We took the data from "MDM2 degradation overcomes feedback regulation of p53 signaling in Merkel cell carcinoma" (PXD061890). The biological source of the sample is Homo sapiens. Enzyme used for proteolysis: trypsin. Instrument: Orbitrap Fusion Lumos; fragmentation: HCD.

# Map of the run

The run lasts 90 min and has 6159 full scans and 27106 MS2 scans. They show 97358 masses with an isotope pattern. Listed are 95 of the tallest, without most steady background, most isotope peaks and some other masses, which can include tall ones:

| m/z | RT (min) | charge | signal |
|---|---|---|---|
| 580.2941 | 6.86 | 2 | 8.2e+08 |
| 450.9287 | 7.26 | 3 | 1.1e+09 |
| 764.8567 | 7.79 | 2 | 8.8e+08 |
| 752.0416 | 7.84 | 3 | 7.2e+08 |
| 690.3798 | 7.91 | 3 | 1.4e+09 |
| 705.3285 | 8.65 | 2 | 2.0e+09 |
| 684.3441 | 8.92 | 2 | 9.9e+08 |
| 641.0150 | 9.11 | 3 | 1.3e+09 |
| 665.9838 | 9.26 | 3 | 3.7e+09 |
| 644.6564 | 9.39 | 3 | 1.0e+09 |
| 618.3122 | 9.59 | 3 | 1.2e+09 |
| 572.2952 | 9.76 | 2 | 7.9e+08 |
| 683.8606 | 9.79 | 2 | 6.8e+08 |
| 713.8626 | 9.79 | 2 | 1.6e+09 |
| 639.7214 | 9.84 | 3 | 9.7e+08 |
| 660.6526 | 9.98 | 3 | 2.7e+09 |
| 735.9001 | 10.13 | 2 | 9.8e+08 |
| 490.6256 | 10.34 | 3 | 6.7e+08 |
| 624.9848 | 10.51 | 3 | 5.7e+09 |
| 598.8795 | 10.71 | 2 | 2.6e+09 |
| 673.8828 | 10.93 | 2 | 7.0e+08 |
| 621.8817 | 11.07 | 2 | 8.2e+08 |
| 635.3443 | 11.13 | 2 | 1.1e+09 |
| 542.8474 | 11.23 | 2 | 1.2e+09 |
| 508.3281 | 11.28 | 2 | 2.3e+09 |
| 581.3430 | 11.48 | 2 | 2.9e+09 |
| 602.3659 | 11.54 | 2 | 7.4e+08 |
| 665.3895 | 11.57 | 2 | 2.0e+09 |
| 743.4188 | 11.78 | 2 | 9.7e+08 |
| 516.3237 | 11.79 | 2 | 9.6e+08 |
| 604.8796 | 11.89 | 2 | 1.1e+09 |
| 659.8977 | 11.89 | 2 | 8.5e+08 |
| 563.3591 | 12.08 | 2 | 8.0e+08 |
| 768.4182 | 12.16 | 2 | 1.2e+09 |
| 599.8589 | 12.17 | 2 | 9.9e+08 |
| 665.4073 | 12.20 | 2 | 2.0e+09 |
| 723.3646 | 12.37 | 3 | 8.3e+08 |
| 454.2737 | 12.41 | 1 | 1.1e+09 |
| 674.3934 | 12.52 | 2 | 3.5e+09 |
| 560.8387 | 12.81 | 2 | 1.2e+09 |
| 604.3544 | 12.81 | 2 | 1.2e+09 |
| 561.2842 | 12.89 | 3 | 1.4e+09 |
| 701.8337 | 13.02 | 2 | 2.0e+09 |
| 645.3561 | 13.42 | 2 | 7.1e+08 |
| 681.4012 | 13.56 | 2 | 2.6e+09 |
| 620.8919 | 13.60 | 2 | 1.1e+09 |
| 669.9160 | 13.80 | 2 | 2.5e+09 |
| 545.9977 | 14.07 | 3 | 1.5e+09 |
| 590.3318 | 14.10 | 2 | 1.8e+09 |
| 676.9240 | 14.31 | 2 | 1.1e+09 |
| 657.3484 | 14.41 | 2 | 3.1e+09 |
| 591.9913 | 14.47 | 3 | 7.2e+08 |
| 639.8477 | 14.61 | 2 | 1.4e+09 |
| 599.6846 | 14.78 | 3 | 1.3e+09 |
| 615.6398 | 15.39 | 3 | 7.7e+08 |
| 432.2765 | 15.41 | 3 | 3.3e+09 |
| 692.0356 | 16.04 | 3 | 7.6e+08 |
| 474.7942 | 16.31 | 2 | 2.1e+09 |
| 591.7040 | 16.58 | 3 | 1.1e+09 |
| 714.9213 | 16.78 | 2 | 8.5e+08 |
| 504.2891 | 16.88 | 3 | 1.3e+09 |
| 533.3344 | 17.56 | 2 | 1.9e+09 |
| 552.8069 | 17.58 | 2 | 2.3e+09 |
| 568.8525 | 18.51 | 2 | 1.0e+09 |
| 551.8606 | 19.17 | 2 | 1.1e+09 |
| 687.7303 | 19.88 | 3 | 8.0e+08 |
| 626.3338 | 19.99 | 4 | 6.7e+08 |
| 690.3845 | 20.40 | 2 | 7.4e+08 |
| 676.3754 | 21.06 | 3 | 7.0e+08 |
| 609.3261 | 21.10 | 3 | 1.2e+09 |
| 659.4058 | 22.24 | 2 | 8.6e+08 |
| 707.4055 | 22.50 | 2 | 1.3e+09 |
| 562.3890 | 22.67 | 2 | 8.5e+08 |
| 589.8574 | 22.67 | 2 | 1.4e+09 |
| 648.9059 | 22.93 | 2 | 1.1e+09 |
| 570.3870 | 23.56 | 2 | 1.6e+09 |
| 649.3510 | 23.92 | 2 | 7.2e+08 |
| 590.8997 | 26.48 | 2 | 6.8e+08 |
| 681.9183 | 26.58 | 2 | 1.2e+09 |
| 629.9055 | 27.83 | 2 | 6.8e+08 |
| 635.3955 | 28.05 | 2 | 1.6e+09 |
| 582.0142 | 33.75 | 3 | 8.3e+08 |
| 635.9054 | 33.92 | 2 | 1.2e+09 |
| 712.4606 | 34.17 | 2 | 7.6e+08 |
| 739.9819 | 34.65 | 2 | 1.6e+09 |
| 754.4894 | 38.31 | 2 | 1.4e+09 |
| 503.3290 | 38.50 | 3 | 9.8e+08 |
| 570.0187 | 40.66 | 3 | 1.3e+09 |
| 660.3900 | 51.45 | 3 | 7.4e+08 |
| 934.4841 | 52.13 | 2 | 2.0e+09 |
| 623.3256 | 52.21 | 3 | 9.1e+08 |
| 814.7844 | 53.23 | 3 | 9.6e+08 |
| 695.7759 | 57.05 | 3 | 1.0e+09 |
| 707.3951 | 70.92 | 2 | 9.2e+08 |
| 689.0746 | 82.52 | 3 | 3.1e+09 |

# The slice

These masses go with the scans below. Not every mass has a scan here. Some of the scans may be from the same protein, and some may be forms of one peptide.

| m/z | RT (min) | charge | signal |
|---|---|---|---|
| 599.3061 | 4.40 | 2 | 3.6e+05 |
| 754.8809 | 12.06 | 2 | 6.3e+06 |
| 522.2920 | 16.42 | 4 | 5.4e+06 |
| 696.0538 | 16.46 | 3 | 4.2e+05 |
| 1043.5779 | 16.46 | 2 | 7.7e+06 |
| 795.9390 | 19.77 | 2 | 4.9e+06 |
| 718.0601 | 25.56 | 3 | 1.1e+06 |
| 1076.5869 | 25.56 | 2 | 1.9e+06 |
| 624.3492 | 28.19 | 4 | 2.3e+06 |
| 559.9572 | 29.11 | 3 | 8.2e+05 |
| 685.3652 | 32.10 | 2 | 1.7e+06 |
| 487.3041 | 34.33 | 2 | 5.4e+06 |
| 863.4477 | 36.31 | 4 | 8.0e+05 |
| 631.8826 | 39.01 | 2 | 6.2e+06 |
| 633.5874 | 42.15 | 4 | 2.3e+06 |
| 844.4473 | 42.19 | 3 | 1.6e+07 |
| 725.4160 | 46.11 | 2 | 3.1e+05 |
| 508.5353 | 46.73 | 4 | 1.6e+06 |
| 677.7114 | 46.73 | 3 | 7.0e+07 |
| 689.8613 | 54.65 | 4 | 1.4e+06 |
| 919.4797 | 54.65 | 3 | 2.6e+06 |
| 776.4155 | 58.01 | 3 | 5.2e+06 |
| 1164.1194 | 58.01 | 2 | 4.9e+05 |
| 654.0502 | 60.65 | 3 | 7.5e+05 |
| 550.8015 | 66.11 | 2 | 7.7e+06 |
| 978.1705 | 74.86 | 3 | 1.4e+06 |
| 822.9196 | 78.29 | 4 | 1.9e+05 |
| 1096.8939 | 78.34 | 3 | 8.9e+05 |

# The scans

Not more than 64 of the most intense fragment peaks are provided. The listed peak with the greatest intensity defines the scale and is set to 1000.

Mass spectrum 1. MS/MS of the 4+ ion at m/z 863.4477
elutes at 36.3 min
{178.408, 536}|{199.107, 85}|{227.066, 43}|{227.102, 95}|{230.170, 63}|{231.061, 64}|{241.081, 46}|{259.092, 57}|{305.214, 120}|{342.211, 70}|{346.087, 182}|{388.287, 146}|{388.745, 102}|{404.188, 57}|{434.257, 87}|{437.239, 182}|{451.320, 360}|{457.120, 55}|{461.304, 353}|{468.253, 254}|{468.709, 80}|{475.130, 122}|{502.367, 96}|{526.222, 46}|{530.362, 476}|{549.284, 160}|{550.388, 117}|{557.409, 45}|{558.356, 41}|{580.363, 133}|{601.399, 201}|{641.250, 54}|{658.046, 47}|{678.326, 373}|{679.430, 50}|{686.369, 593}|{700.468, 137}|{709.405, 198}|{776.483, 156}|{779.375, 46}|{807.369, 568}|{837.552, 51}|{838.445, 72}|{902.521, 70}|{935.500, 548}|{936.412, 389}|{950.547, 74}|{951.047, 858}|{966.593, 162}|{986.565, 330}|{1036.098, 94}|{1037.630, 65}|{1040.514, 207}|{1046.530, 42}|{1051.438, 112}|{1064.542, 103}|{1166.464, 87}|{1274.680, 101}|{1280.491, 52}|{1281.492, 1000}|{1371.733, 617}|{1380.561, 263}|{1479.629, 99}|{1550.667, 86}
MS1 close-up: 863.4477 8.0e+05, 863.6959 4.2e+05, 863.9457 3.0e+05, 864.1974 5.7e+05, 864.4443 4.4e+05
Matched peaks: [(451.320, "y1 +K[+304.2071]"), (580.363, "y2 +E"), (709.405, "y3 +E"), (838.445, "y4 +E"), (935.500, "y5 +P"), (468.253, "y5++"), (1064.542, "y6 +E"), (1274.680, "y8 +PI"), (1371.733, "y9 +P"), (686.369, "y9++"), (902.521, "y10++ +K[+304.2071]"), (951.047, "y11++ +P"), (986.565, "y12++ +A"), (658.046, "y12+++"), (1036.098, "y13++ +V"), (434.257, "b1 +[+304.2071]-E"), (549.284, "b2 +D"), (678.326, "b3 +E"), (807.369, "b4 +E"), (936.412, "b5 +E"), (1051.438, "b6 +D"), (1166.464, "b7 +D"), (1281.492, "b8 +D"), (1380.561, "b9 +V"), (1479.629, "b10 +V"), (1550.667, "b11 +A"), (1040.514, "b13++ +PK[+304.2071]"), (1046.530, "y6-H2O"), (779.375, "a4"), (199.107, "int(EP-CO)"), (227.102, "int(EP)"), (231.061, "int(DD)"), (241.081, "int(EE-H2O)"), (259.092, "int(EE)"), (346.087, "int(DDD)"), (437.239, "int(PPIE)"), (475.130, "int(EDDD)"), (502.367, "int(PK[+304.2071]-CO)"), (530.362, "int(PK[+304.2071])"), (601.399, "int(APK[+304.2071])"), (700.468, "int(VAPK[+304.2071])"), (837.552, "int(PK[+304.2071]PPI)"), (966.593, "int(PK[+304.2071]PPIE)"), (305.214, "intact tag")]
Putative peptide: [+304.2071]-EDEEEDDDVVAPK[+304.2071]PPIEPEEEK[+304.2071]
Posterior probability: 90%
From: Isoform 2B of Cytoplasmic dynein 1 intermediate chain 2 (DYNC1I2, Q13409-2) (or a close relative)

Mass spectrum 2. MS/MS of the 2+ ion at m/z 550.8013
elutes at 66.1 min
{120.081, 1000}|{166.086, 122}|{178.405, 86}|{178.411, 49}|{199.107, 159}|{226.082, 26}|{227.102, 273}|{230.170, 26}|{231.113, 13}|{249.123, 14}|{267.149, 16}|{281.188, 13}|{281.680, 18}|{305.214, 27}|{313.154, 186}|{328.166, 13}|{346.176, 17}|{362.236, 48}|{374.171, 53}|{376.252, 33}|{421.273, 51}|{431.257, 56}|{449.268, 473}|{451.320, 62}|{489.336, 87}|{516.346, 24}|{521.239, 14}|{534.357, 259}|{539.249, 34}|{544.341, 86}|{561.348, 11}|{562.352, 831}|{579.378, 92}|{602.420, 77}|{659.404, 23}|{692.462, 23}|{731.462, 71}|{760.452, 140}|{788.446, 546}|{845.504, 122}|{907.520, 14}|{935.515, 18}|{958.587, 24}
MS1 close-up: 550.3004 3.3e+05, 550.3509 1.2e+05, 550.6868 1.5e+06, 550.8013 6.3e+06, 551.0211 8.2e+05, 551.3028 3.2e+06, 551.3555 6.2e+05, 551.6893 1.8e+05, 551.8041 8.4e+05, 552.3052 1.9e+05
Matched peaks: [(166.086, "y1 +F"), (313.154, "y2 +F"), (539.249, "y4 +PE"), (362.236, "b1 +[+304.2071]-G"), (449.268, "b2 +S"), (562.352, "b3 +I"), (659.404, "b4 +P"), (788.446, "b5 +E"), (935.515, "b6 +F"), (521.239, "y4-H2O"), (431.257, "b2-H2O"), (544.341, "b3-H2O"), (421.273, "a2"), (534.357, "a3"), (760.452, "a5"), (907.520, "a6"), (199.107, "int(PE-CO)"), (227.102, "int(PE)"), (374.171, "int(PEF)"), (120.081, "imm F"), (305.214, "intact tag")]
Putative peptide: [+304.2071]-GSIPEFF
Posterior probability: 99%
From: L-aminoadipate-semialdehyde dehydrogenase-phosphopantetheinyl transferase (AASDHPPT, Q9NRN7)

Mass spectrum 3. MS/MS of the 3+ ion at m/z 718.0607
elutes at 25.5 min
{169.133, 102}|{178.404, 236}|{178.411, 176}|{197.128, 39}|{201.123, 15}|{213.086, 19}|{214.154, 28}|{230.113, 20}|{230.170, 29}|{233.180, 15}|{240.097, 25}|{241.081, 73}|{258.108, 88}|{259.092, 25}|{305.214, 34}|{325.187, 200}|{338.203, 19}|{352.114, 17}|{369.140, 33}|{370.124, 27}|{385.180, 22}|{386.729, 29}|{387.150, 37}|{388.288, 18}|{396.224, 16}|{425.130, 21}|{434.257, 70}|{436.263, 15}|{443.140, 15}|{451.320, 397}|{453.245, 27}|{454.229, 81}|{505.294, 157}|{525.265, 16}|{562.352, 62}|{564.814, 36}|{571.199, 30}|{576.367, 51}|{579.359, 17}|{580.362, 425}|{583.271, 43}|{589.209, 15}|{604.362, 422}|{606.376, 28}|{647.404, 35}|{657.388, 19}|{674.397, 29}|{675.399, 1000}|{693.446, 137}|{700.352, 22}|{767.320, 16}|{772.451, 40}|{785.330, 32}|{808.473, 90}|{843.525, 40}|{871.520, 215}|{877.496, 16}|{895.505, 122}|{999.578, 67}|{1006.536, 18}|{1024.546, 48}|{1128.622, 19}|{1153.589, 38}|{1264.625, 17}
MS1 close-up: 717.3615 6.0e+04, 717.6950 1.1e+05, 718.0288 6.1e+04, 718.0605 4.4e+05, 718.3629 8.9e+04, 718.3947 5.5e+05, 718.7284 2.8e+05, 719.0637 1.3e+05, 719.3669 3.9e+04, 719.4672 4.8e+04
Matched peaks: [(451.320, "y1 +K[+304.2071]"), (580.362, "y2 +E"), (693.446, "y3 +L"), (808.473, "y4 +D"), (895.505, "y5 +S"), (1024.546, "y6 +E"), (1153.589, "y7 +E"), (434.257, "b1 +[+304.2071]-E"), (505.294, "b2 +A"), (604.362, "b3 +V"), (675.399, "b4 +A"), (772.451, "b5 +P"), (871.520, "b6 +V"), (999.578, "b7 +Q"), (1128.622, "b8 +E"), (562.352, "y2-H2O"), (396.224, "y4-NH3++"), (877.496, "y5-H2O"), (1006.536, "y6-H2O"), (1264.625, "y8-NH3"), (657.388, "b4-H2O"), (576.367, "a3"), (647.404, "a4"), (843.525, "a6"), (169.133, "int(PV-CO)"), (197.128, "int(PV)"), (230.113, "int(QE-CO)"), (240.097, "int(QE-H2O)"), (241.081, "int(EE-H2O)"), (258.108, "int(QE)"), (259.092, "int(EE)"), (325.187, "int(PVQ)"), (369.140, "int(QEE-H2O)"), (387.150, "int(QEE)"), (454.229, "int(PVQE)"), (583.271, "int(PVQEE)"), (305.214, "intact tag")]
Putative peptide: [+304.2071]-EAVAPVQEESDLEK[+304.2071]
Posterior probability: 99%
From: Isoform 2B of Cytoplasmic dynein 1 intermediate chain 2 (DYNC1I2, Q13409-2) (or a close relative)

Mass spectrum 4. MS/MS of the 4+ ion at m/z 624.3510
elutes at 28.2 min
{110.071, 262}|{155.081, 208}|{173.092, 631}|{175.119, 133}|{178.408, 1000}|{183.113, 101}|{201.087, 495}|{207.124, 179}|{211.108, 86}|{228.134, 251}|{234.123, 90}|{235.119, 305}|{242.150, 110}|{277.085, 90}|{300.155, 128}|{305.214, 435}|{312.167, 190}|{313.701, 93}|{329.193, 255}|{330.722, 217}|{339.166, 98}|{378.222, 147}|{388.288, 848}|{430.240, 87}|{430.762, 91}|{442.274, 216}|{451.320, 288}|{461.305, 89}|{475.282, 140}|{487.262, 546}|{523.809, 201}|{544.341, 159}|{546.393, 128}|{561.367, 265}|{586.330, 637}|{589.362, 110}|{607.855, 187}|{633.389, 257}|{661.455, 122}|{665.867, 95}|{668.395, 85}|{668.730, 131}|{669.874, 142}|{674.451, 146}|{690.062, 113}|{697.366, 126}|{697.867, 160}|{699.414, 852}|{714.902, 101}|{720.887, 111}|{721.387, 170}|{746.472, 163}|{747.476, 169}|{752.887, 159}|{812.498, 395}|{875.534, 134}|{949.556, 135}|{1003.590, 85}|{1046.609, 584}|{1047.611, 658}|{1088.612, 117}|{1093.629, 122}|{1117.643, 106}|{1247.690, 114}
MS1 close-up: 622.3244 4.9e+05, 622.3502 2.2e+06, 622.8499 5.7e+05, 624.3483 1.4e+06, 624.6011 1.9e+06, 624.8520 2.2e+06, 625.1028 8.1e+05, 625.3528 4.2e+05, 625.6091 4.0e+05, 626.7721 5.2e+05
Matched peaks: [(175.119, "y1 +R"), (329.193, "y3 +PG"), (430.240, "y4 +T"), (487.262, "y5 +G"), (586.330, "y6 +V"), (699.414, "y7 +I"), (812.498, "y8 +I"), (949.556, "y9 +H"), (475.282, "y9++"), (1046.609, "y10 +P"), (523.809, "y10++"), (1117.643, "y11 +A"), (697.366, "y13++ +M[+15.9949]E"), (201.087, "b2 +AE"), (300.155, "b3 +V"), (430.762, "b5++ +QK[+304.2071]"), (312.167, "y3-NH3"), (752.887, "y14-NH3++"), (173.092, "a2"), (1247.690, "precursor++"), (155.081, "int(PG)"), (207.124, "int(PH-CO)"), (228.134, "int(VQ)"), (235.119, "int(PH)"), (242.150, "int(LQ)"), (277.085, "int(M[+15.9949]E)"), (546.393, "int(K[+304.2071]L)"), (561.367, "int(QK[+304.2071])"), (674.451, "int(QK[+304.2071]L)"), (110.071, "imm H"), (305.214, "intact tag"), (697.867, "y13++ isotope"), (1047.611, "y10 isotope")]
Putative peptide: AEVQK[+304.2071]LQM[+15.9949]EAPHIIVGTPGR
Posterior probability: 99%
From: Eukaryotic initiation factor 4A-I (EIF4A1, P60842)

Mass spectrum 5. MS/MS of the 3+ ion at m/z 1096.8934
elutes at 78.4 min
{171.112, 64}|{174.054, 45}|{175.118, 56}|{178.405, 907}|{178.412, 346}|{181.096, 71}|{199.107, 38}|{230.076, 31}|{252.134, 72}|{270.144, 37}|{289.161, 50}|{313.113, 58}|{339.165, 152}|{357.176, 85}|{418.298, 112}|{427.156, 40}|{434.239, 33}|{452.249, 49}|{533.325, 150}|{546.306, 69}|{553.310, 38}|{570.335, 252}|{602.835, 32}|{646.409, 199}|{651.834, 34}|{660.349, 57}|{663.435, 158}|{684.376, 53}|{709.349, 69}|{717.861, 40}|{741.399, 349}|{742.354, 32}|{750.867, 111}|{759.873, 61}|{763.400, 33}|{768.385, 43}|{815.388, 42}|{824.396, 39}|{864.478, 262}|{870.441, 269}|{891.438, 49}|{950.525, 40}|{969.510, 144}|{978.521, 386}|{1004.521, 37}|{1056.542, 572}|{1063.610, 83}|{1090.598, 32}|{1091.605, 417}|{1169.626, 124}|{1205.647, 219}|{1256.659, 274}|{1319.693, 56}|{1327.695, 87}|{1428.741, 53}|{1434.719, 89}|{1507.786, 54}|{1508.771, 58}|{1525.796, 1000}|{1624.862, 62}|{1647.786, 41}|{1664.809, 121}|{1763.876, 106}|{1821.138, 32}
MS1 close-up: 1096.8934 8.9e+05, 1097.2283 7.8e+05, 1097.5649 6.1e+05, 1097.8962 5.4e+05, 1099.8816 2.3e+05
Matched peaks: [(175.118, "y1 +R"), (289.161, "y2 +N"), (570.335, "y5 +PAL"), (684.376, "y6 +N"), (741.399, "y7 +G"), (870.441, "y8 +E"), (969.510, "y9 +V"), (1056.542, "y10 +S"), (1169.626, "y11 +I"), (1256.659, "y12 +S"), (1327.695, "y13 +A"), (1428.741, "y14 +T"), (1525.796, "y15 +P"), (763.400, "y15++"), (1624.862, "y16 +V"), (418.298, "b1 +[+304.2071]-L"), (533.325, "b2 +D"), (646.409, "b3 +L"), (864.478, "b4 +W[+31.9898]"), (978.521, "b5 +N"), (1091.605, "b6 +L"), (1205.647, "b7 +N"), (1319.693, "b8 +N"), (1434.719, "b9 +D"), (1664.809, "b11 +TE"), (1763.876, "b12 +V"), (553.310, "y5-NH3"), (1507.786, "y15-H2O"), (1508.771, "y15-NH3"), (1647.786, "b11-NH3"), (950.525, "a5"), (1063.610, "a6"), (171.112, "int(PT-CO)"), (181.096, "int(PT-H2O)"), (199.107, "int(PT)"), (230.076, "int(ND)"), (252.134, "int(PTA-H2O)"), (270.144, "int(PTA)"), (357.176, "int(PTAS)")]
Putative peptide: [+304.2071]-LDLW[+31.9898]NLNNDTEVPTASISVEGNPALNR
Posterior probability: 90%
From: Isoform 2B of Cytoplasmic dynein 1 intermediate chain 2 (DYNC1I2, Q13409-2) (or a close relative)

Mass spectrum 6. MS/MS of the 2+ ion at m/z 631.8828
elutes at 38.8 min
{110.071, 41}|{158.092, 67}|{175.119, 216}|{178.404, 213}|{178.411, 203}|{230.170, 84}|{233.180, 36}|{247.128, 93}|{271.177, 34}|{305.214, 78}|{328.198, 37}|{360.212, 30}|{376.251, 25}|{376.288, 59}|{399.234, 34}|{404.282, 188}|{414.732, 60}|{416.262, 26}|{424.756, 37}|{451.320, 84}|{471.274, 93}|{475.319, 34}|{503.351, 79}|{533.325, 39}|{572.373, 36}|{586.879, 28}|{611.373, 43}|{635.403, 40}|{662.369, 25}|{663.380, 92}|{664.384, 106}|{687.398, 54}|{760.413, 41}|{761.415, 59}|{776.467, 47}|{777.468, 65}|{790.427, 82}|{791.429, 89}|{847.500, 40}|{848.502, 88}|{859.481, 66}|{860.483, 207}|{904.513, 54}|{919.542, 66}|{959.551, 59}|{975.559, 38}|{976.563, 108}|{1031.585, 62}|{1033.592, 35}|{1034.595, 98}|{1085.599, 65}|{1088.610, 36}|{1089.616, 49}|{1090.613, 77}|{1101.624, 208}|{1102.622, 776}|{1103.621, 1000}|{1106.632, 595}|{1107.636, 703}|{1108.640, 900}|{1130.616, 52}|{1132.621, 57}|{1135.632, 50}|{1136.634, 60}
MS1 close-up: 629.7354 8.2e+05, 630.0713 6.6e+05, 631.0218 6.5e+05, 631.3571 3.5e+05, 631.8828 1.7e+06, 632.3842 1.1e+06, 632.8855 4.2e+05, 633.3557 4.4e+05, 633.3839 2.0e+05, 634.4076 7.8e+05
Matched peaks: [(175.119, "y1 +R"), (416.262, "y4 +AGL"), (760.413, "y7 +C[+57.0215]IA"), (859.481, "y8 +V"), (404.282, "b1 +[+304.2071]-V"), (503.351, "b2 +V"), (663.380, "b3 +C[+57.0215]"), (776.467, "b4 +I"), (847.500, "b5 +A"), (975.559, "b7 +AG"), (158.092, "y1-NH3"), (271.177, "y2-NH3"), (328.198, "y3-NH3"), (399.234, "y4-NH3"), (376.288, "a1"), (305.214, "intact tag")]
Putative peptide: [+304.2071]-VVC[+57.0215]IAAGLR
Posterior probability: 90%
From: Secretion-regulating guanine nucleotide exchange factor (SERGEF, Q9UGK8)

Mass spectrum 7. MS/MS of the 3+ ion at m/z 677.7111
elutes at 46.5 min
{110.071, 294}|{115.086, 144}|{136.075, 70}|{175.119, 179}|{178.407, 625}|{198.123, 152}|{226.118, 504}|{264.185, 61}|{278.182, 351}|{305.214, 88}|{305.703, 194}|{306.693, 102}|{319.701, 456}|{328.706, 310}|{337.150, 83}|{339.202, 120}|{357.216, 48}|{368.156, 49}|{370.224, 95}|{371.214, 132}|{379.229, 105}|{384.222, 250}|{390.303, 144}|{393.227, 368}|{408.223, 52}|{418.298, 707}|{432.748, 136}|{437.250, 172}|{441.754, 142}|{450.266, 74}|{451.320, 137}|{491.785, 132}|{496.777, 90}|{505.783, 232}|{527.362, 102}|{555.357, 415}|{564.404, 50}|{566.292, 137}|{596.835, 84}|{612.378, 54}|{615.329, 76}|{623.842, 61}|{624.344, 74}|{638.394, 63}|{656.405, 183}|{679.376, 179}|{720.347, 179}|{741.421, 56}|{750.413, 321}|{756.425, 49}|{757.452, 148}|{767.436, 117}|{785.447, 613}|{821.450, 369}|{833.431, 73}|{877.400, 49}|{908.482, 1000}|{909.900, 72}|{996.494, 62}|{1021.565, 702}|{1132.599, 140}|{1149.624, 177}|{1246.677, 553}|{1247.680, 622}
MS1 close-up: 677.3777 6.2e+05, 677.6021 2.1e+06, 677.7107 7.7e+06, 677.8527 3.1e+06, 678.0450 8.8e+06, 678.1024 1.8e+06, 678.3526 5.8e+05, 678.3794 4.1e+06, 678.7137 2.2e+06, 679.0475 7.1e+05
Matched peaks: [(175.119, "y1 +R"), (437.250, "y3 +YV"), (566.292, "y4 +E"), (679.376, "y5 +L"), (750.413, "y6 +A"), (821.450, "y7 +A"), (908.482, "y8 +S"), (1021.565, "y9 +L"), (1149.624, "y10 +Q"), (1246.677, "y11 +P"), (623.842, "y11++"), (418.298, "b1 +[+304.2071]-I"), (555.357, "b2 +H"), (278.182, "b2++"), (656.405, "b3 +T"), (328.706, "b3++"), (785.447, "b4 +E"), (393.227, "b4++"), (441.754, "b5++ +P"), (505.783, "b6++ +Q"), (1132.599, "y10-NH3"), (615.329, "y11-NH3++"), (638.394, "b3-H2O"), (319.701, "b3-H2O++"), (767.436, "b4-H2O"), (384.222, "b4-H2O++"), (432.748, "b5-H2O++"), (496.777, "b6-H2O++"), (596.835, "b8-H2O++"), (390.303, "a1"), (527.362, "a2"), (757.452, "a4"), (198.123, "int(PQ-CO)"), (226.118, "int(PQ)"), (339.202, "int(PQL)"), (368.156, "int(HTE)"), (110.071, "imm H"), (136.075, "imm Y"), (305.214, "intact tag"), (624.344, "y11++ isotope"), (1247.680, "y11 isotope")]
Putative peptide: [+304.2071]-IHTEPQLSAALEYVR
Posterior probability: 99%
From: Glutamine--tRNA ligase (QARS1, P47897)

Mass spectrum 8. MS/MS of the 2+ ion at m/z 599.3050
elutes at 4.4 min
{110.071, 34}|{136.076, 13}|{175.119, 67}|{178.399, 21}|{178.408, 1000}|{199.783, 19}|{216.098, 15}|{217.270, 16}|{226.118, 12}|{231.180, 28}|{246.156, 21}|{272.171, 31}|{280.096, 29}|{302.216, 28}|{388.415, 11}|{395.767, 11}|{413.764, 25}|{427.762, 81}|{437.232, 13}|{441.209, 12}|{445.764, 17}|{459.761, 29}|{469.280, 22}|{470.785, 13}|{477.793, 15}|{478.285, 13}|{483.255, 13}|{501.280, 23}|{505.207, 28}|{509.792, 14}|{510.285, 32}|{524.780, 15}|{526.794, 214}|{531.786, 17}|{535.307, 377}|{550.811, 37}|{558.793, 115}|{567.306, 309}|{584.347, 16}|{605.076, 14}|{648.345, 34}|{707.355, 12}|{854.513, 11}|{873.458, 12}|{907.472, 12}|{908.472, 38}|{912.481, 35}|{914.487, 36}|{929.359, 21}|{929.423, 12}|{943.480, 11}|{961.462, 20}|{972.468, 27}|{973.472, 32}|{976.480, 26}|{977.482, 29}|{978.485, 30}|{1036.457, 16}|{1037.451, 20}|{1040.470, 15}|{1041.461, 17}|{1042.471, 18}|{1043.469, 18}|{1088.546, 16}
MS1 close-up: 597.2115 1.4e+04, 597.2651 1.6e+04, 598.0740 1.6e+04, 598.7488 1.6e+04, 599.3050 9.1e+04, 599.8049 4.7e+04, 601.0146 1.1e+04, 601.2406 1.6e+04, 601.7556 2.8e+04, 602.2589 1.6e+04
Matched peaks: nothing assigned
Putative peptide: unknown

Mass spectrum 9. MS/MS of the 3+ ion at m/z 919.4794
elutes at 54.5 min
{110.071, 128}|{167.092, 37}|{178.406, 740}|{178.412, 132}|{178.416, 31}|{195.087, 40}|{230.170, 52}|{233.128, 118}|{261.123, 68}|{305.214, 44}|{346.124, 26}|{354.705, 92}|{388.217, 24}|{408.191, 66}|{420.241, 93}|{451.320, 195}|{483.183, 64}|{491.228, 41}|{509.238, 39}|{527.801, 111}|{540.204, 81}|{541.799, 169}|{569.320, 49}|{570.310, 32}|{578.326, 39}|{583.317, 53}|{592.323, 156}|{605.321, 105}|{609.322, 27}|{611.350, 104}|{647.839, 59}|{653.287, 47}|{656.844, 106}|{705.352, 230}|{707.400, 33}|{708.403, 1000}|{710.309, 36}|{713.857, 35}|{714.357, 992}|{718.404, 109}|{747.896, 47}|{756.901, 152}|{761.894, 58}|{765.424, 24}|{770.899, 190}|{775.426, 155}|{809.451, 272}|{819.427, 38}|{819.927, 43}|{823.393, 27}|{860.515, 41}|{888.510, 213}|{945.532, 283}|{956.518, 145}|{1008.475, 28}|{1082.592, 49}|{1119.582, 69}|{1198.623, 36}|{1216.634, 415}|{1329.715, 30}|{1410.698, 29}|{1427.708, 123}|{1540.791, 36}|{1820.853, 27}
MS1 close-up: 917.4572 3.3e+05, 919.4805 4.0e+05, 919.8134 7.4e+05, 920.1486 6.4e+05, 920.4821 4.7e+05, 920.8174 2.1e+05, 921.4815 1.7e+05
Matched peaks: [(451.320, "y1 +K[+304.2071]"), (611.350, "y2 +C[+57.0215]"), (708.403, "y3 +P"), (354.705, "y3++"), (809.451, "y4 +T"), (956.518, "y5 +F"), (1119.582, "y6 +Y"), (1216.634, "y7 +P"), (1329.715, "y8 +I"), (420.241, "b1 +[+304.2071]-D"), (605.321, "b3 +GQ"), (718.404, "b4 +L"), (775.426, "b5 +G"), (888.510, "b6 +L"), (945.532, "b7 +G"), (1082.592, "b8 +H"), (541.799, "b8++"), (592.323, "b9++ +T"), (656.844, "b10++ +E"), (1427.708, "b11 +D"), (714.357, "b11++"), (1540.791, "b12 +I"), (770.899, "b12++"), (819.427, "b13++ +P"), (1198.623, "y7-H2O"), (583.317, "b9-H2O++"), (647.839, "b10-H2O++"), (705.352, "b11-H2O++"), (761.894, "b12-H2O++"), (860.515, "a6"), (167.092, "int(GH-CO)"), (195.087, "int(GH)"), (233.128, "int(PY-CO)"), (261.123, "int(PY)"), (346.124, "int(TED)"), (408.191, "int(PYF)"), (483.183, "int(HTED)"), (509.238, "int(PYFT)"), (110.071, "imm H"), (305.214, "intact tag"), (819.927, "b13++ isotope")]
Putative peptide: [+304.2071]-DGQLGLGHTEDIPYFTPC[+57.0215]K[+304.2071]
Posterior probability: 99%
From: Secretion-regulating guanine nucleotide exchange factor (SERGEF, Q9UGK8)

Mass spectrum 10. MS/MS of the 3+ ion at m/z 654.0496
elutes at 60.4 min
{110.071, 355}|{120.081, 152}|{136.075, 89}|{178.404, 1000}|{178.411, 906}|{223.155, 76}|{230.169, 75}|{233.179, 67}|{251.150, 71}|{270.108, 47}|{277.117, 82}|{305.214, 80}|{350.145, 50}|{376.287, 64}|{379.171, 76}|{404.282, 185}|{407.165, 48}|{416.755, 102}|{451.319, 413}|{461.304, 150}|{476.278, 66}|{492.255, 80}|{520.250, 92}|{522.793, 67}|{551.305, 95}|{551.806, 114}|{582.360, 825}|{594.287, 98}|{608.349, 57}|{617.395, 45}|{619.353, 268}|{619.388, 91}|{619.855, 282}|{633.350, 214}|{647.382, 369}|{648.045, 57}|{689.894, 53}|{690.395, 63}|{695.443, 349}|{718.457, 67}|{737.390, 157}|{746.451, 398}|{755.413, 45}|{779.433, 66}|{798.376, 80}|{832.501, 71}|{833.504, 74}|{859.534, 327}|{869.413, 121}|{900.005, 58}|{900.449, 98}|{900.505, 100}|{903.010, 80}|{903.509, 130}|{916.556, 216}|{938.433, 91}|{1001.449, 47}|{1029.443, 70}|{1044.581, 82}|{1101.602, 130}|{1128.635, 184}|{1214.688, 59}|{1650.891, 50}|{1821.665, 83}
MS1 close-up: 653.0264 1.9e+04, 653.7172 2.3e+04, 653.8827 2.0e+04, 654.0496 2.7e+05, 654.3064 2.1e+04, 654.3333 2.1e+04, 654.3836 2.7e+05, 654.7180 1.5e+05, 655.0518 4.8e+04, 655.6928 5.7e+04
Matched peaks: [(451.319, "y1 +K[+304.2071]"), (582.360, "y2 +M"), (695.443, "y3 +I"), (832.501, "y4 +H"), (416.755, "y4++"), (1044.581, "y6 +PD"), (522.793, "y6++"), (1101.602, "y7 +G"), (551.305, "y7++"), (1214.688, "y8 +L"), (404.282, "b1 +[+304.2071]-V"), (461.304, "b2 +G"), (647.382, "b3 +W"), (746.451, "b4 +V"), (859.534, "b5 +L"), (916.556, "b6 +G"), (1128.635, "b8 +PD"), (633.350, "b9++ +H"), (689.894, "b10++ +I"), (755.413, "b11++ +M"), (376.287, "a1"), (619.388, "a3"), (718.457, "a4"), (648.045, "precursor-H2O+++"), (223.155, "int(HI-CO)"), (251.150, "int(HI)"), (270.108, "int(GPD)"), (350.145, "int(PDH)"), (407.165, "int(GPDH)"), (110.071, "imm H"), (305.214, "intact tag"), (551.806, "y7++ isotope"), (690.395, "b10++ isotope"), (833.504, "y4 isotope")]
Putative peptide: [+304.2071]-VGWVLGPDHIMK[+304.2071]
Posterior probability: 99%
From: Kynurenine--oxoglutarate transaminase 1 (KYAT1, Q16773)

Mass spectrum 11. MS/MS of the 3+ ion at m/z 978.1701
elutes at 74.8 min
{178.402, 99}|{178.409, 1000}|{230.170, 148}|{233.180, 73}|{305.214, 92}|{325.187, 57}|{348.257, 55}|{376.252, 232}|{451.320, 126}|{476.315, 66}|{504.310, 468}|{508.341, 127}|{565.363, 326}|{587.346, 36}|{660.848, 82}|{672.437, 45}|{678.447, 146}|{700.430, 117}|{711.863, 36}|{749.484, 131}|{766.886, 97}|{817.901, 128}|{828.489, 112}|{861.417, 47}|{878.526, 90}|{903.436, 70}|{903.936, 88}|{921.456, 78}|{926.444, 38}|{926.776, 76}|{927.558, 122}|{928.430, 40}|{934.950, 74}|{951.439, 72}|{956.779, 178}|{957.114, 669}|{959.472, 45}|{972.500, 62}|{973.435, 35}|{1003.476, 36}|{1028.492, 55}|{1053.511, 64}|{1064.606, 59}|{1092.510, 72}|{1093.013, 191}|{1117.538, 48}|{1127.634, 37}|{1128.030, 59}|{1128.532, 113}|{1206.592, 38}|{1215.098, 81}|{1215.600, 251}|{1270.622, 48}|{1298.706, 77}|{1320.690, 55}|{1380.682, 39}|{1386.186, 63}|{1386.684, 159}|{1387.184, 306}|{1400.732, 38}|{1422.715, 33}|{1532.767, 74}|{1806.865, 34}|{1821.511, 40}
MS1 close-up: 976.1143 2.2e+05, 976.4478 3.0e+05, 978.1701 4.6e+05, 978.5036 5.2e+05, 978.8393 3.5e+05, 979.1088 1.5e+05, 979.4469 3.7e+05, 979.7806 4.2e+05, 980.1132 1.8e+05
Matched peaks: nothing assigned
Putative peptide: unknown

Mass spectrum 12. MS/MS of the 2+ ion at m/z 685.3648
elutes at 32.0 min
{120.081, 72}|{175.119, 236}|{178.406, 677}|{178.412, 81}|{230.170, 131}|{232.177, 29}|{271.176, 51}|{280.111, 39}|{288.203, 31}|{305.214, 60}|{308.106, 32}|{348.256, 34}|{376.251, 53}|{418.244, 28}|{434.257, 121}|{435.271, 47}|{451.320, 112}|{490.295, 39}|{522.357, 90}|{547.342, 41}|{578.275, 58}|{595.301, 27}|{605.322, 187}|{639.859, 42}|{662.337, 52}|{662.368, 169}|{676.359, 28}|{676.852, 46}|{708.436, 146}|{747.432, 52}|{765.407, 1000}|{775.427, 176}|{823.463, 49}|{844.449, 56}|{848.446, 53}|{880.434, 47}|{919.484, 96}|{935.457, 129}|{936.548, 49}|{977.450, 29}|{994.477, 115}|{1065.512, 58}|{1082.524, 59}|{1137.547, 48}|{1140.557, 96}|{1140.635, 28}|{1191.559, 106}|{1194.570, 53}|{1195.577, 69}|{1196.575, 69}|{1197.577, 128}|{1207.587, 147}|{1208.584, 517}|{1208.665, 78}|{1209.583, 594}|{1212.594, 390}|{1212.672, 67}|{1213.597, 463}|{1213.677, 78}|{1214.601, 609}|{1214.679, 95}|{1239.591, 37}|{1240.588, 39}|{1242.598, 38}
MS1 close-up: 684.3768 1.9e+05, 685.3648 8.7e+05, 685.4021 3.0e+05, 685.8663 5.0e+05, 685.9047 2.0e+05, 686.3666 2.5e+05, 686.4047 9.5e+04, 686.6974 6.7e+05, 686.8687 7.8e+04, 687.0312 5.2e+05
Matched peaks: [(175.119, "y1 +R"), (288.203, "y2 +L"), (435.271, "y3 +F"), (595.301, "y4 +C[+57.0215]"), (765.407, "y6 +GI"), (880.434, "y7 +N[+0.9840]"), (994.477, "y8 +N"), (376.251, "b1 +[+304.2071]-A"), (490.295, "b2 +N"), (605.322, "b3 +N[+0.9840]"), (662.337, "b4 +G"), (775.427, "b5 +I"), (935.457, "b6 +C[+57.0215]"), (1082.524, "b7 +F"), (271.176, "y2-NH3"), (418.244, "y3-NH3"), (578.275, "y4-NH3"), (977.450, "y8-NH3"), (348.256, "a1"), (747.432, "a5"), (676.359, "precursor-H2O++"), (676.852, "precursor-NH3++"), (120.081, "imm F"), (305.214, "intact tag")]
Putative peptide: [+304.2071]-ANN[+0.9840]GIC[+57.0215]FLR
Posterior probability: 99%
From: Glutamine--tRNA ligase (QARS1, P47897)

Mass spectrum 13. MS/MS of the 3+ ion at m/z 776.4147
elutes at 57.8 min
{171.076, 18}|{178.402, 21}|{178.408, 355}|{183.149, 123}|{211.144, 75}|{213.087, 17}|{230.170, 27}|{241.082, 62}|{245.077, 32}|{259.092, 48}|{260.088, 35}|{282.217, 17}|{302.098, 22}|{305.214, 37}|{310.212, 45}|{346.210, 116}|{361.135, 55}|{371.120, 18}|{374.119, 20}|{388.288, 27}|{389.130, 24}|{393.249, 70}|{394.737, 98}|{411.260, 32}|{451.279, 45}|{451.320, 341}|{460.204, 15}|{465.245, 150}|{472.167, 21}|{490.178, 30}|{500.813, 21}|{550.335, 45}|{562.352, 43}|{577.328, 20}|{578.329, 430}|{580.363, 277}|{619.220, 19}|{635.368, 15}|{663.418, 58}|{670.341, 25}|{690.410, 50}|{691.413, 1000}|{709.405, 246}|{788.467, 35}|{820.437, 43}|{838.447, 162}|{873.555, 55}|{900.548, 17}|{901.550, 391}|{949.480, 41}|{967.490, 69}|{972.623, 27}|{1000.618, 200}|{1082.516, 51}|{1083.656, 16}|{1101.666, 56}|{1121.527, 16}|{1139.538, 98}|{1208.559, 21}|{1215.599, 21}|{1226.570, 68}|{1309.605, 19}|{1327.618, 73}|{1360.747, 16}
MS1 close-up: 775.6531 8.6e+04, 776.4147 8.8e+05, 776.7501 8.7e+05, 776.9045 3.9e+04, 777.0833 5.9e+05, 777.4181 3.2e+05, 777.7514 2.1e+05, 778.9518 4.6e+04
Matched peaks: [(451.320, "y1 +K[+304.2071]"), (580.363, "y2 +E"), (709.405, "y3 +E"), (838.447, "y4 +E"), (967.490, "y5 +E"), (1082.516, "y6 +D"), (1139.538, "y7 +G"), (1226.570, "y8 +S"), (1327.618, "y9 +T"), (465.245, "b1 +[+304.2071]-C[+57.0215]"), (578.329, "b2 +I"), (691.413, "b3 +L"), (788.467, "b4 +P"), (901.550, "b5 +L"), (1000.618, "b6 +V"), (1101.666, "b7 +T"), (1360.747, "b10 +SGD"), (562.352, "y2-H2O"), (820.437, "y4-H2O"), (949.480, "y5-H2O"), (1121.527, "y7-H2O"), (1208.559, "y8-H2O"), (1309.605, "y9-H2O"), (1083.656, "b7-H2O"), (550.335, "a2"), (663.418, "a3"), (873.555, "a5"), (972.623, "a6"), (183.149, "int(LP-CO)"), (211.144, "int(LP)"), (241.082, "int(EE-H2O)"), (245.077, "int(DE)"), (259.092, "int(EE)"), (260.088, "int(SGD)"), (302.098, "int(GDE)"), (310.212, "int(PLV)"), (361.135, "int(TSGD)"), (374.119, "int(DEE)"), (389.130, "int(SGDE)"), (411.260, "int(PLVT)"), (305.214, "intact tag")]
Putative peptide: [+304.2071]-C[+57.0215]ILPLVTSGDEEEEK[+304.2071]
Posterior probability: 99%
From: Endoplasmic reticulum lectin 1 (ERLEC1, Q96DZ1)

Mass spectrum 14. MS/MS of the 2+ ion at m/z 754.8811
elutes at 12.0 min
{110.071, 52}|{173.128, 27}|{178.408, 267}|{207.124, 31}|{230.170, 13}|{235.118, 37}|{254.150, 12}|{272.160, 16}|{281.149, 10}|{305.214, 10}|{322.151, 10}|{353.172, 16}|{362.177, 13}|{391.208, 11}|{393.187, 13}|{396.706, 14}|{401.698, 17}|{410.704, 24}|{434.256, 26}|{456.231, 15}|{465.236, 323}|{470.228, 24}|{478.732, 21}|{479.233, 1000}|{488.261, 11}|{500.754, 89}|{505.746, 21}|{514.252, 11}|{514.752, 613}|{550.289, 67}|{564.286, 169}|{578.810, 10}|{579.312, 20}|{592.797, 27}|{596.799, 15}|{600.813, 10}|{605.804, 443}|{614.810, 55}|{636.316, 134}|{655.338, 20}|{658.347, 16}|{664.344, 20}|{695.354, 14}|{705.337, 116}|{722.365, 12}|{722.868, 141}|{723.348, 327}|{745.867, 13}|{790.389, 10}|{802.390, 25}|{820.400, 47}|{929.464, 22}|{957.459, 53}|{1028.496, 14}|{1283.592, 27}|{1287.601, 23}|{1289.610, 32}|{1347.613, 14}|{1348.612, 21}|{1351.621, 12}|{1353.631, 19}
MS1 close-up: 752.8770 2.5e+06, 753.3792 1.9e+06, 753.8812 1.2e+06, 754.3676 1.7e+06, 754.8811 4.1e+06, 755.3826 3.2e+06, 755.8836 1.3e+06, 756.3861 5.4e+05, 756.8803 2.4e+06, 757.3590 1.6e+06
Matched peaks: [(281.149, "y2 +VY"), (434.256, "b1 +[+304.2071]-E"), (636.316, "b3 +SD"), (723.348, "b4 +S"), (820.400, "b5 +P"), (957.459, "b6 +H"), (479.233, "b6++"), (1028.496, "b7 +A"), (514.752, "b7++"), (564.286, "b8++ +V"), (614.810, "b9++ +T"), (664.344, "b10++ +V"), (705.337, "b4-H2O"), (802.390, "b5-H2O"), (470.228, "b6-H2O++"), (505.746, "b7-H2O++"), (605.804, "b9-H2O++"), (655.338, "b10-H2O++"), (695.354, "a4"), (929.464, "a6"), (207.124, "int(PH-CO)"), (235.118, "int(PH)"), (254.150, "int(AVT-H2O)"), (272.160, "int(AVT)"), (322.151, "int(SPH)"), (393.187, "int(SPHA)"), (110.071, "imm H"), (305.214, "intact tag")]
Putative peptide: [+304.2071]-ESDSPHAVTVY
Posterior probability: 99%
From: Endoplasmic reticulum lectin 1 (ERLEC1, Q96DZ1)

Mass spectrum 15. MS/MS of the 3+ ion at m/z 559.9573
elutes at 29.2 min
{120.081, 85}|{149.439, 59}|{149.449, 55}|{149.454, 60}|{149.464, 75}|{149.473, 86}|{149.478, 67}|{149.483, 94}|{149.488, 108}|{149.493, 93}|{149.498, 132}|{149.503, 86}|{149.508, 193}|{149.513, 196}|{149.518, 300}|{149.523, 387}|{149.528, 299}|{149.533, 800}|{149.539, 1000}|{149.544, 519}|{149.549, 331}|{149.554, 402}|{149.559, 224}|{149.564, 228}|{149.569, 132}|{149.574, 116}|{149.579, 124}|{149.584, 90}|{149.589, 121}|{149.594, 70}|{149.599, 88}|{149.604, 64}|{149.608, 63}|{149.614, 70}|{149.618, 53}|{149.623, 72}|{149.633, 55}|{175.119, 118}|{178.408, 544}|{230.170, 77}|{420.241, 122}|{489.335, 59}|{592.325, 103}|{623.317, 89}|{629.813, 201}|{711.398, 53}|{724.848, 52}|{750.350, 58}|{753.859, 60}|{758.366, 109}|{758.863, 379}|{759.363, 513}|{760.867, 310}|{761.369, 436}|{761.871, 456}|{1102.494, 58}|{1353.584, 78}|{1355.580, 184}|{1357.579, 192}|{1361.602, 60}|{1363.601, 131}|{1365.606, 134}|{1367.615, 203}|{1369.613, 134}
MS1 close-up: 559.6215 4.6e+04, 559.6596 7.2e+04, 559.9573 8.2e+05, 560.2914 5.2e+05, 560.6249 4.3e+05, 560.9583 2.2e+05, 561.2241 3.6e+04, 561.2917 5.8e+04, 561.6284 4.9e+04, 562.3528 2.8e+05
Matched peaks: nothing assigned
Putative peptide: no reliable match

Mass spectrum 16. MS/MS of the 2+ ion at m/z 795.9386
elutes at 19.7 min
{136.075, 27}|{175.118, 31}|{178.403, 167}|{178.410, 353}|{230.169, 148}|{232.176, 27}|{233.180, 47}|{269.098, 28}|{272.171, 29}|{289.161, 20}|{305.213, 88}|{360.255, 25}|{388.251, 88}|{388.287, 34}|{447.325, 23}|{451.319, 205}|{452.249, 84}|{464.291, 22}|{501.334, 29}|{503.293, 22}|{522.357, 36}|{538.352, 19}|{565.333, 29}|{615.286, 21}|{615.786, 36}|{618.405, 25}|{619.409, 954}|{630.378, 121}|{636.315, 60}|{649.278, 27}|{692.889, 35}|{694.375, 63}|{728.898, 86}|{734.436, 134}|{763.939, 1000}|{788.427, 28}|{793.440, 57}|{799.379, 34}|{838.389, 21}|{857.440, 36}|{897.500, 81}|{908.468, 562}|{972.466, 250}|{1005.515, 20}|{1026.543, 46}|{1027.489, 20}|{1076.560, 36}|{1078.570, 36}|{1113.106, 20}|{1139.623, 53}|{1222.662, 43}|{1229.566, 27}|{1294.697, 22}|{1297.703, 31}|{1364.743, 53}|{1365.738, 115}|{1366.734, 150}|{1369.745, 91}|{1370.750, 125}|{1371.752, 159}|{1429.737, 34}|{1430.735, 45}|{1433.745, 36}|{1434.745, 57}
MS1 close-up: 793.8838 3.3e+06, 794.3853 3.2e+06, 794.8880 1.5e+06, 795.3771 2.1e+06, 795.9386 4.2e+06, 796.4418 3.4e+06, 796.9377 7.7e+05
Matched peaks: [(451.319, "y1 +K[+304.2071]"), (522.357, "y2 +A"), (619.409, "y3 +P"), (734.436, "y4 +D"), (897.500, "y5 +Y"), (1026.543, "y6 +E"), (1139.623, "y7 +L"), (452.249, "b1 +[+304.2071]-M[+15.9949]"), (565.333, "b2 +L"), (694.375, "b3 +E"), (857.440, "b4 +Y"), (972.466, "b5 +D"), (501.334, "b2-CH4SO"), (630.378, "b3-CH4SO"), (793.440, "b4-CH4SO"), (908.468, "b5-CH4SO"), (1005.515, "b6-CH4SO"), (1076.560, "b7-CH4SO"), (763.939, "precursor-CH4SO++"), (136.075, "imm Y"), (305.213, "intact tag")]
Putative peptide: [+304.2071]-M[+15.9949]LEYDPAK[+304.2071]
Posterior probability: 99%
From: Dual specificity protein kinase CLK1 (CLK1, P49759)

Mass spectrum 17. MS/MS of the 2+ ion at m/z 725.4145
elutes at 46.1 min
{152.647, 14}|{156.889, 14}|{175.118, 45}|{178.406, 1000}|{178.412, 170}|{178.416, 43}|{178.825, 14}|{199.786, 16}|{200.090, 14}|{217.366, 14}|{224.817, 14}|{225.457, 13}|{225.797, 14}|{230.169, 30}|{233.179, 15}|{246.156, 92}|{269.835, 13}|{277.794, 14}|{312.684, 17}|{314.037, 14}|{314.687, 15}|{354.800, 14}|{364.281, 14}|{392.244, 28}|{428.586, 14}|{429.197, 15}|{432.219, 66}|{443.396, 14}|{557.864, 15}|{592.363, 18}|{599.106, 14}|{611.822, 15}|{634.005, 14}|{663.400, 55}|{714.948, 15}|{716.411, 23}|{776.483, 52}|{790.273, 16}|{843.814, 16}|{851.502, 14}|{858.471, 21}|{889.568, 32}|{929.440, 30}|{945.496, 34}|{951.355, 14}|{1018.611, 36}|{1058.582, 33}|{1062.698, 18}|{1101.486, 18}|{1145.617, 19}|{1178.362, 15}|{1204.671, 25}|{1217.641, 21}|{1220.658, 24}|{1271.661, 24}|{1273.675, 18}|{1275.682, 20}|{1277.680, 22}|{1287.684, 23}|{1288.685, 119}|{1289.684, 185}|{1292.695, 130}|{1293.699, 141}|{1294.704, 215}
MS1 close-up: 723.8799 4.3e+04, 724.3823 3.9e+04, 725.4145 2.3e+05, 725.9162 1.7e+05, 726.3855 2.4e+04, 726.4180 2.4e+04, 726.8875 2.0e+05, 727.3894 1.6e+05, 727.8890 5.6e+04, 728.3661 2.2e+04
Matched peaks: [(175.118, "y1 +R"), (246.156, "y2 +A"), (432.219, "y4 +GE"), (858.471, "y8"), (945.496, "y9 +S"), (1058.582, "y10 +L"), (392.244, "b1 +[+304.2071]-S"), (592.363, "b3 +LS"), (663.400, "b4 +A"), (776.483, "b5 +I"), (889.568, "b6 +L"), (1018.611, "b7 +E"), (1204.671, "b9 +GE"), (716.411, "precursor-H2O++")]
Putative peptide: [+304.2071]-SLSAILEGEAR
Posterior probability: 99%
From: Oxysterol-binding protein-related protein 8 (OSBPL8, Q9BZF1)

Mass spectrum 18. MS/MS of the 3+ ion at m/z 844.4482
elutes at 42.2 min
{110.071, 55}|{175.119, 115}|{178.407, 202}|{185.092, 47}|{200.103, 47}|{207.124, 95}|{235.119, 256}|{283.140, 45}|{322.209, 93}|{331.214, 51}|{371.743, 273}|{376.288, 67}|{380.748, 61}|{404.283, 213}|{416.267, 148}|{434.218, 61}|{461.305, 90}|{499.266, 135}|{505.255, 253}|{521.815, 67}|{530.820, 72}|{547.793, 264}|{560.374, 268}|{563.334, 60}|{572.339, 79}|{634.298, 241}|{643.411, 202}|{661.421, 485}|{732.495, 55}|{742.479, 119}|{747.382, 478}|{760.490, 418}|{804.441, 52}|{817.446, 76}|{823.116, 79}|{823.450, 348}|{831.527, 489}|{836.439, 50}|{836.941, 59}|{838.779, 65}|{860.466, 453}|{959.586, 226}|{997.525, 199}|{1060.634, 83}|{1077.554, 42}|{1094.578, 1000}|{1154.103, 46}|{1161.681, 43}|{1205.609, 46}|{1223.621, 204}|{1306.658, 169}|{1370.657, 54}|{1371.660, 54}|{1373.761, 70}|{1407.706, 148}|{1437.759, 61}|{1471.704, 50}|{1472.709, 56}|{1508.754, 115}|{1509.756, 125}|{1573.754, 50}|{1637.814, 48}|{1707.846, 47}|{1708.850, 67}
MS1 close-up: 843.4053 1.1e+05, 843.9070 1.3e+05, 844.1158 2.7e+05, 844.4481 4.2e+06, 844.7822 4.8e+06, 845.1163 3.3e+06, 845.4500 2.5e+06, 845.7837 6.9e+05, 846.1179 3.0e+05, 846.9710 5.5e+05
Matched peaks: [(175.119, "y1 +R"), (434.218, "y3 +C[+57.0215]V"), (505.255, "y4 +A"), (634.298, "y5 +E"), (747.382, "y6 +L"), (860.466, "y7 +L"), (997.525, "y8 +H"), (499.266, "y8++"), (1094.578, "y9 +P"), (547.793, "y9++"), (1223.621, "y10 +E"), (1370.657, "y11 +M[+15.9949]"), (1471.704, "y12 +T"), (404.283, "b1 +[+304.2071]-V"), (461.305, "b2 +G"), (560.374, "b3 +V"), (661.421, "b4 +T"), (760.490, "b5 +V"), (831.527, "b6 +A"), (959.586, "b7 +Q"), (1060.634, "b8 +T"), (1161.681, "b9 +T"), (1437.759, "b11 +M[+15.9949]E"), (836.439, "b13++ +PH"), (1077.554, "y9-NH3"), (1205.609, "y10-H2O"), (1306.658, "y11-CH4SO"), (1407.706, "y12-CH4SO"), (1508.754, "y13-CH4SO"), (1707.846, "y15-CH4SO"), (643.411, "b4-H2O"), (742.479, "b5-H2O"), (1373.761, "b11-CH4SO"), (376.288, "a1"), (732.495, "a5"), (823.116, "precursor-CH4SO+++"), (838.779, "precursor-NH3+++"), (200.103, "int(AQ)"), (207.124, "int(PH-CO)"), (235.119, "int(PH)"), (110.071, "imm H"), (836.941, "b13++ isotope"), (1371.660, "y11 isotope"), (1472.709, "y12 isotope"), (1509.756, "y13-CH4SO isotope"), (1708.850, "y15-CH4SO isotope")]
Putative peptide: [+304.2071]-VGVTVAQTTM[+15.9949]EPHLLEAC[+57.0215]VR
Posterior probability: 99%
From: Glutamine--tRNA ligase (QARS1, P47897)

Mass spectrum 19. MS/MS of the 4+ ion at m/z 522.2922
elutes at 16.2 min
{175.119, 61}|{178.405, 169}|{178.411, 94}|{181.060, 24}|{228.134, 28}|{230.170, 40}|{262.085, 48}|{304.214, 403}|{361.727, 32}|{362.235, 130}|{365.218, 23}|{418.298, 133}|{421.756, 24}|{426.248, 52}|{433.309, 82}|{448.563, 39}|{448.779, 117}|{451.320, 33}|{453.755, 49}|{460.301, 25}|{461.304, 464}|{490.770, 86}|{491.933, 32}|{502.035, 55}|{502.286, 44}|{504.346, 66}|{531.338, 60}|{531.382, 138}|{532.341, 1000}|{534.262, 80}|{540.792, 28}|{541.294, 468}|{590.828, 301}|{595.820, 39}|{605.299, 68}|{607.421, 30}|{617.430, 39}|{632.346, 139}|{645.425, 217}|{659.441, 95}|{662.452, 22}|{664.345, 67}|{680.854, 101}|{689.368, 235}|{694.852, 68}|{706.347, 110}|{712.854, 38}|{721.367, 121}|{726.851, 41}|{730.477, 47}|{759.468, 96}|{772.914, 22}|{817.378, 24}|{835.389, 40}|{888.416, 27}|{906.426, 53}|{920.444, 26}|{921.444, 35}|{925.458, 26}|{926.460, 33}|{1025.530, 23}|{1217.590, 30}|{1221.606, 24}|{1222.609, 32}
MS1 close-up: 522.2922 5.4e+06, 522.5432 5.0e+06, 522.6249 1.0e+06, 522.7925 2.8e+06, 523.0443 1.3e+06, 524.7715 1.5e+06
Matched peaks: [(175.119, "y1 +R"), (607.421, "y2 +K[+304.2071]"), (304.214, "y2++"), (361.727, "y3++ +D"), (426.248, "y4++ +E"), (490.770, "y5++ +E"), (541.294, "y6++ +T"), (590.828, "y7++ +V"), (664.345, "y8++ +M[+15.9949]"), (721.367, "y9++ +N"), (362.235, "b1 +[+304.2071]-G"), (461.304, "b2 +V"), (532.341, "b3 +A"), (645.425, "b4 +I"), (759.468, "b5 +N"), (632.346, "y8-CH4SO++"), (689.368, "y9-CH4SO++"), (712.854, "y9-NH3++"), (433.309, "a2"), (504.346, "a3"), (617.430, "a4"), (228.134, "int(IN)"), (262.085, "int(NM[+15.9949])")]
Putative peptide: [+304.2071]-GVAINM[+15.9949]VTEEDK[+304.2071]R
Posterior probability: 99%
From: Eukaryotic initiation factor 4A-I (EIF4A1, P60842)

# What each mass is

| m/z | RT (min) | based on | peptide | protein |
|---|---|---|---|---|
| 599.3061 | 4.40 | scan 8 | unknown | - |
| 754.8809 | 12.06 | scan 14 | [+304.2071]-ESDSPHAVTVY | ERLEC1 |
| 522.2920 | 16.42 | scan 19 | [+304.2071]-GVAINM[+15.9949]VTEEDK[+304.2071]R | EIF4A1 |
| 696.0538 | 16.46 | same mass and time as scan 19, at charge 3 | [+304.2071]-GVAINM[+15.9949]VTEEDK[+304.2071]R | EIF4A1 |
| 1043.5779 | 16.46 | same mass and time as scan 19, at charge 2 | [+304.2071]-GVAINM[+15.9949]VTEEDK[+304.2071]R | EIF4A1 |
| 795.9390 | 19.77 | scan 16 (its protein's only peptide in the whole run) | [+304.2071]-M[+15.9949]LEYDPAK[+304.2071] | CLK1 (rests on one peptide) |
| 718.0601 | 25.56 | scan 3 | [+304.2071]-EAVAPVQEESDLEK[+304.2071] | DYNC1I2 (or a close relative) |
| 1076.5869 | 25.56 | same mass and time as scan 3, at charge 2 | [+304.2071]-EAVAPVQEESDLEK[+304.2071] | DYNC1I2 (or a close relative) |
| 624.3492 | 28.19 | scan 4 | AEVQK[+304.2071]LQM[+15.9949]EAPHIIVGTPGR | EIF4A1 |
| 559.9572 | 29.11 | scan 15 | unknown | - |
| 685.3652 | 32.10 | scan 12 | [+304.2071]-ANN[+0.9840]GIC[+57.0215]FLR | QARS1 |
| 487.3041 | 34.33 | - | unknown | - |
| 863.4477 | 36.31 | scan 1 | [+304.2071]-EDEEEDDDVVAPK[+304.2071]PPIEPEEEK[+304.2071] | DYNC1I2 (or a close relative) |
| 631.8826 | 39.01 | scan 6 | [+304.2071]-VVC[+57.0215]IAAGLR | SERGEF |
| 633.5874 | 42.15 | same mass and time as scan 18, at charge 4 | [+304.2071]-VGVTVAQTTM[+15.9949]EPHLLEAC[+57.0215]VR | QARS1 |
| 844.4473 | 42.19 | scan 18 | [+304.2071]-VGVTVAQTTM[+15.9949]EPHLLEAC[+57.0215]VR | QARS1 |
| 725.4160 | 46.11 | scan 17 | [+304.2071]-SLSAILEGEAR | OSBPL8 |
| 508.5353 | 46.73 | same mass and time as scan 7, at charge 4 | [+304.2071]-IHTEPQLSAALEYVR | QARS1 |
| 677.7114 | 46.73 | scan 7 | [+304.2071]-IHTEPQLSAALEYVR | QARS1 |
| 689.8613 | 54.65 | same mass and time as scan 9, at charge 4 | [+304.2071]-DGQLGLGHTEDIPYFTPC[+57.0215]K[+304.2071] | SERGEF |
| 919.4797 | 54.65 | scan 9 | [+304.2071]-DGQLGLGHTEDIPYFTPC[+57.0215]K[+304.2071] | SERGEF |
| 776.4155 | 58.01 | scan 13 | [+304.2071]-C[+57.0215]ILPLVTSGDEEEEK[+304.2071] | ERLEC1 |
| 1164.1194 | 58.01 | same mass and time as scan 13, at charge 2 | [+304.2071]-C[+57.0215]ILPLVTSGDEEEEK[+304.2071] | ERLEC1 |
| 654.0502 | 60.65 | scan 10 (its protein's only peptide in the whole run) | [+304.2071]-VGWVLGPDHIMK[+304.2071] | KYAT1 (rests on one peptide) |
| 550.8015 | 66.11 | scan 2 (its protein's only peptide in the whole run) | [+304.2071]-GSIPEFF | AASDHPPT (rests on one peptide) |
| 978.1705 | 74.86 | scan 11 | unknown | - |
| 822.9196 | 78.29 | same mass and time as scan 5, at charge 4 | [+304.2071]-LDLW[+31.9898]NLNNDTEVPTASISVEGNPALNR | DYNC1I2 (or a close relative) |
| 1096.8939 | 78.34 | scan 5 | [+304.2071]-LDLW[+31.9898]NLNNDTEVPTASISVEGNPALNR | DYNC1I2 (or a close relative) |

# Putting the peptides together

- Scans 1, 3 and 5: 3 peptides of Isoform 2B of Cytoplasmic dynein 1 intermediate chain 2 (DYNC1I2, Q13409-2). These scans cover residues 42-55, 164-185 and 543-569 of its 632 residues. Each could also come from a close relative.
- Scans 4 and 19: 2 peptides of Eukaryotic initiation factor 4A-I (EIF4A1, P60842). These scans cover residues 142-161 and 370-382 of its 406 residues.
- Scans 6 and 9: 2 peptides of Secretion-regulating guanine nucleotide exchange factor (SERGEF, Q9UGK8). These scans cover residues 78-96 and 155-163 of its 458 residues.
- Scans 7, 12 and 18: 3 peptides of Glutamine--tRNA ligase (QARS1, P47897). These scans cover residues 81-95, 293-301 and 539-558 of its 775 residues.
- Scans 13 and 14: 2 peptides of Endoplasmic reticulum lectin 1 (ERLEC1, Q96DZ1). These scans cover residues 79-93 and 438-448 of its 483 residues.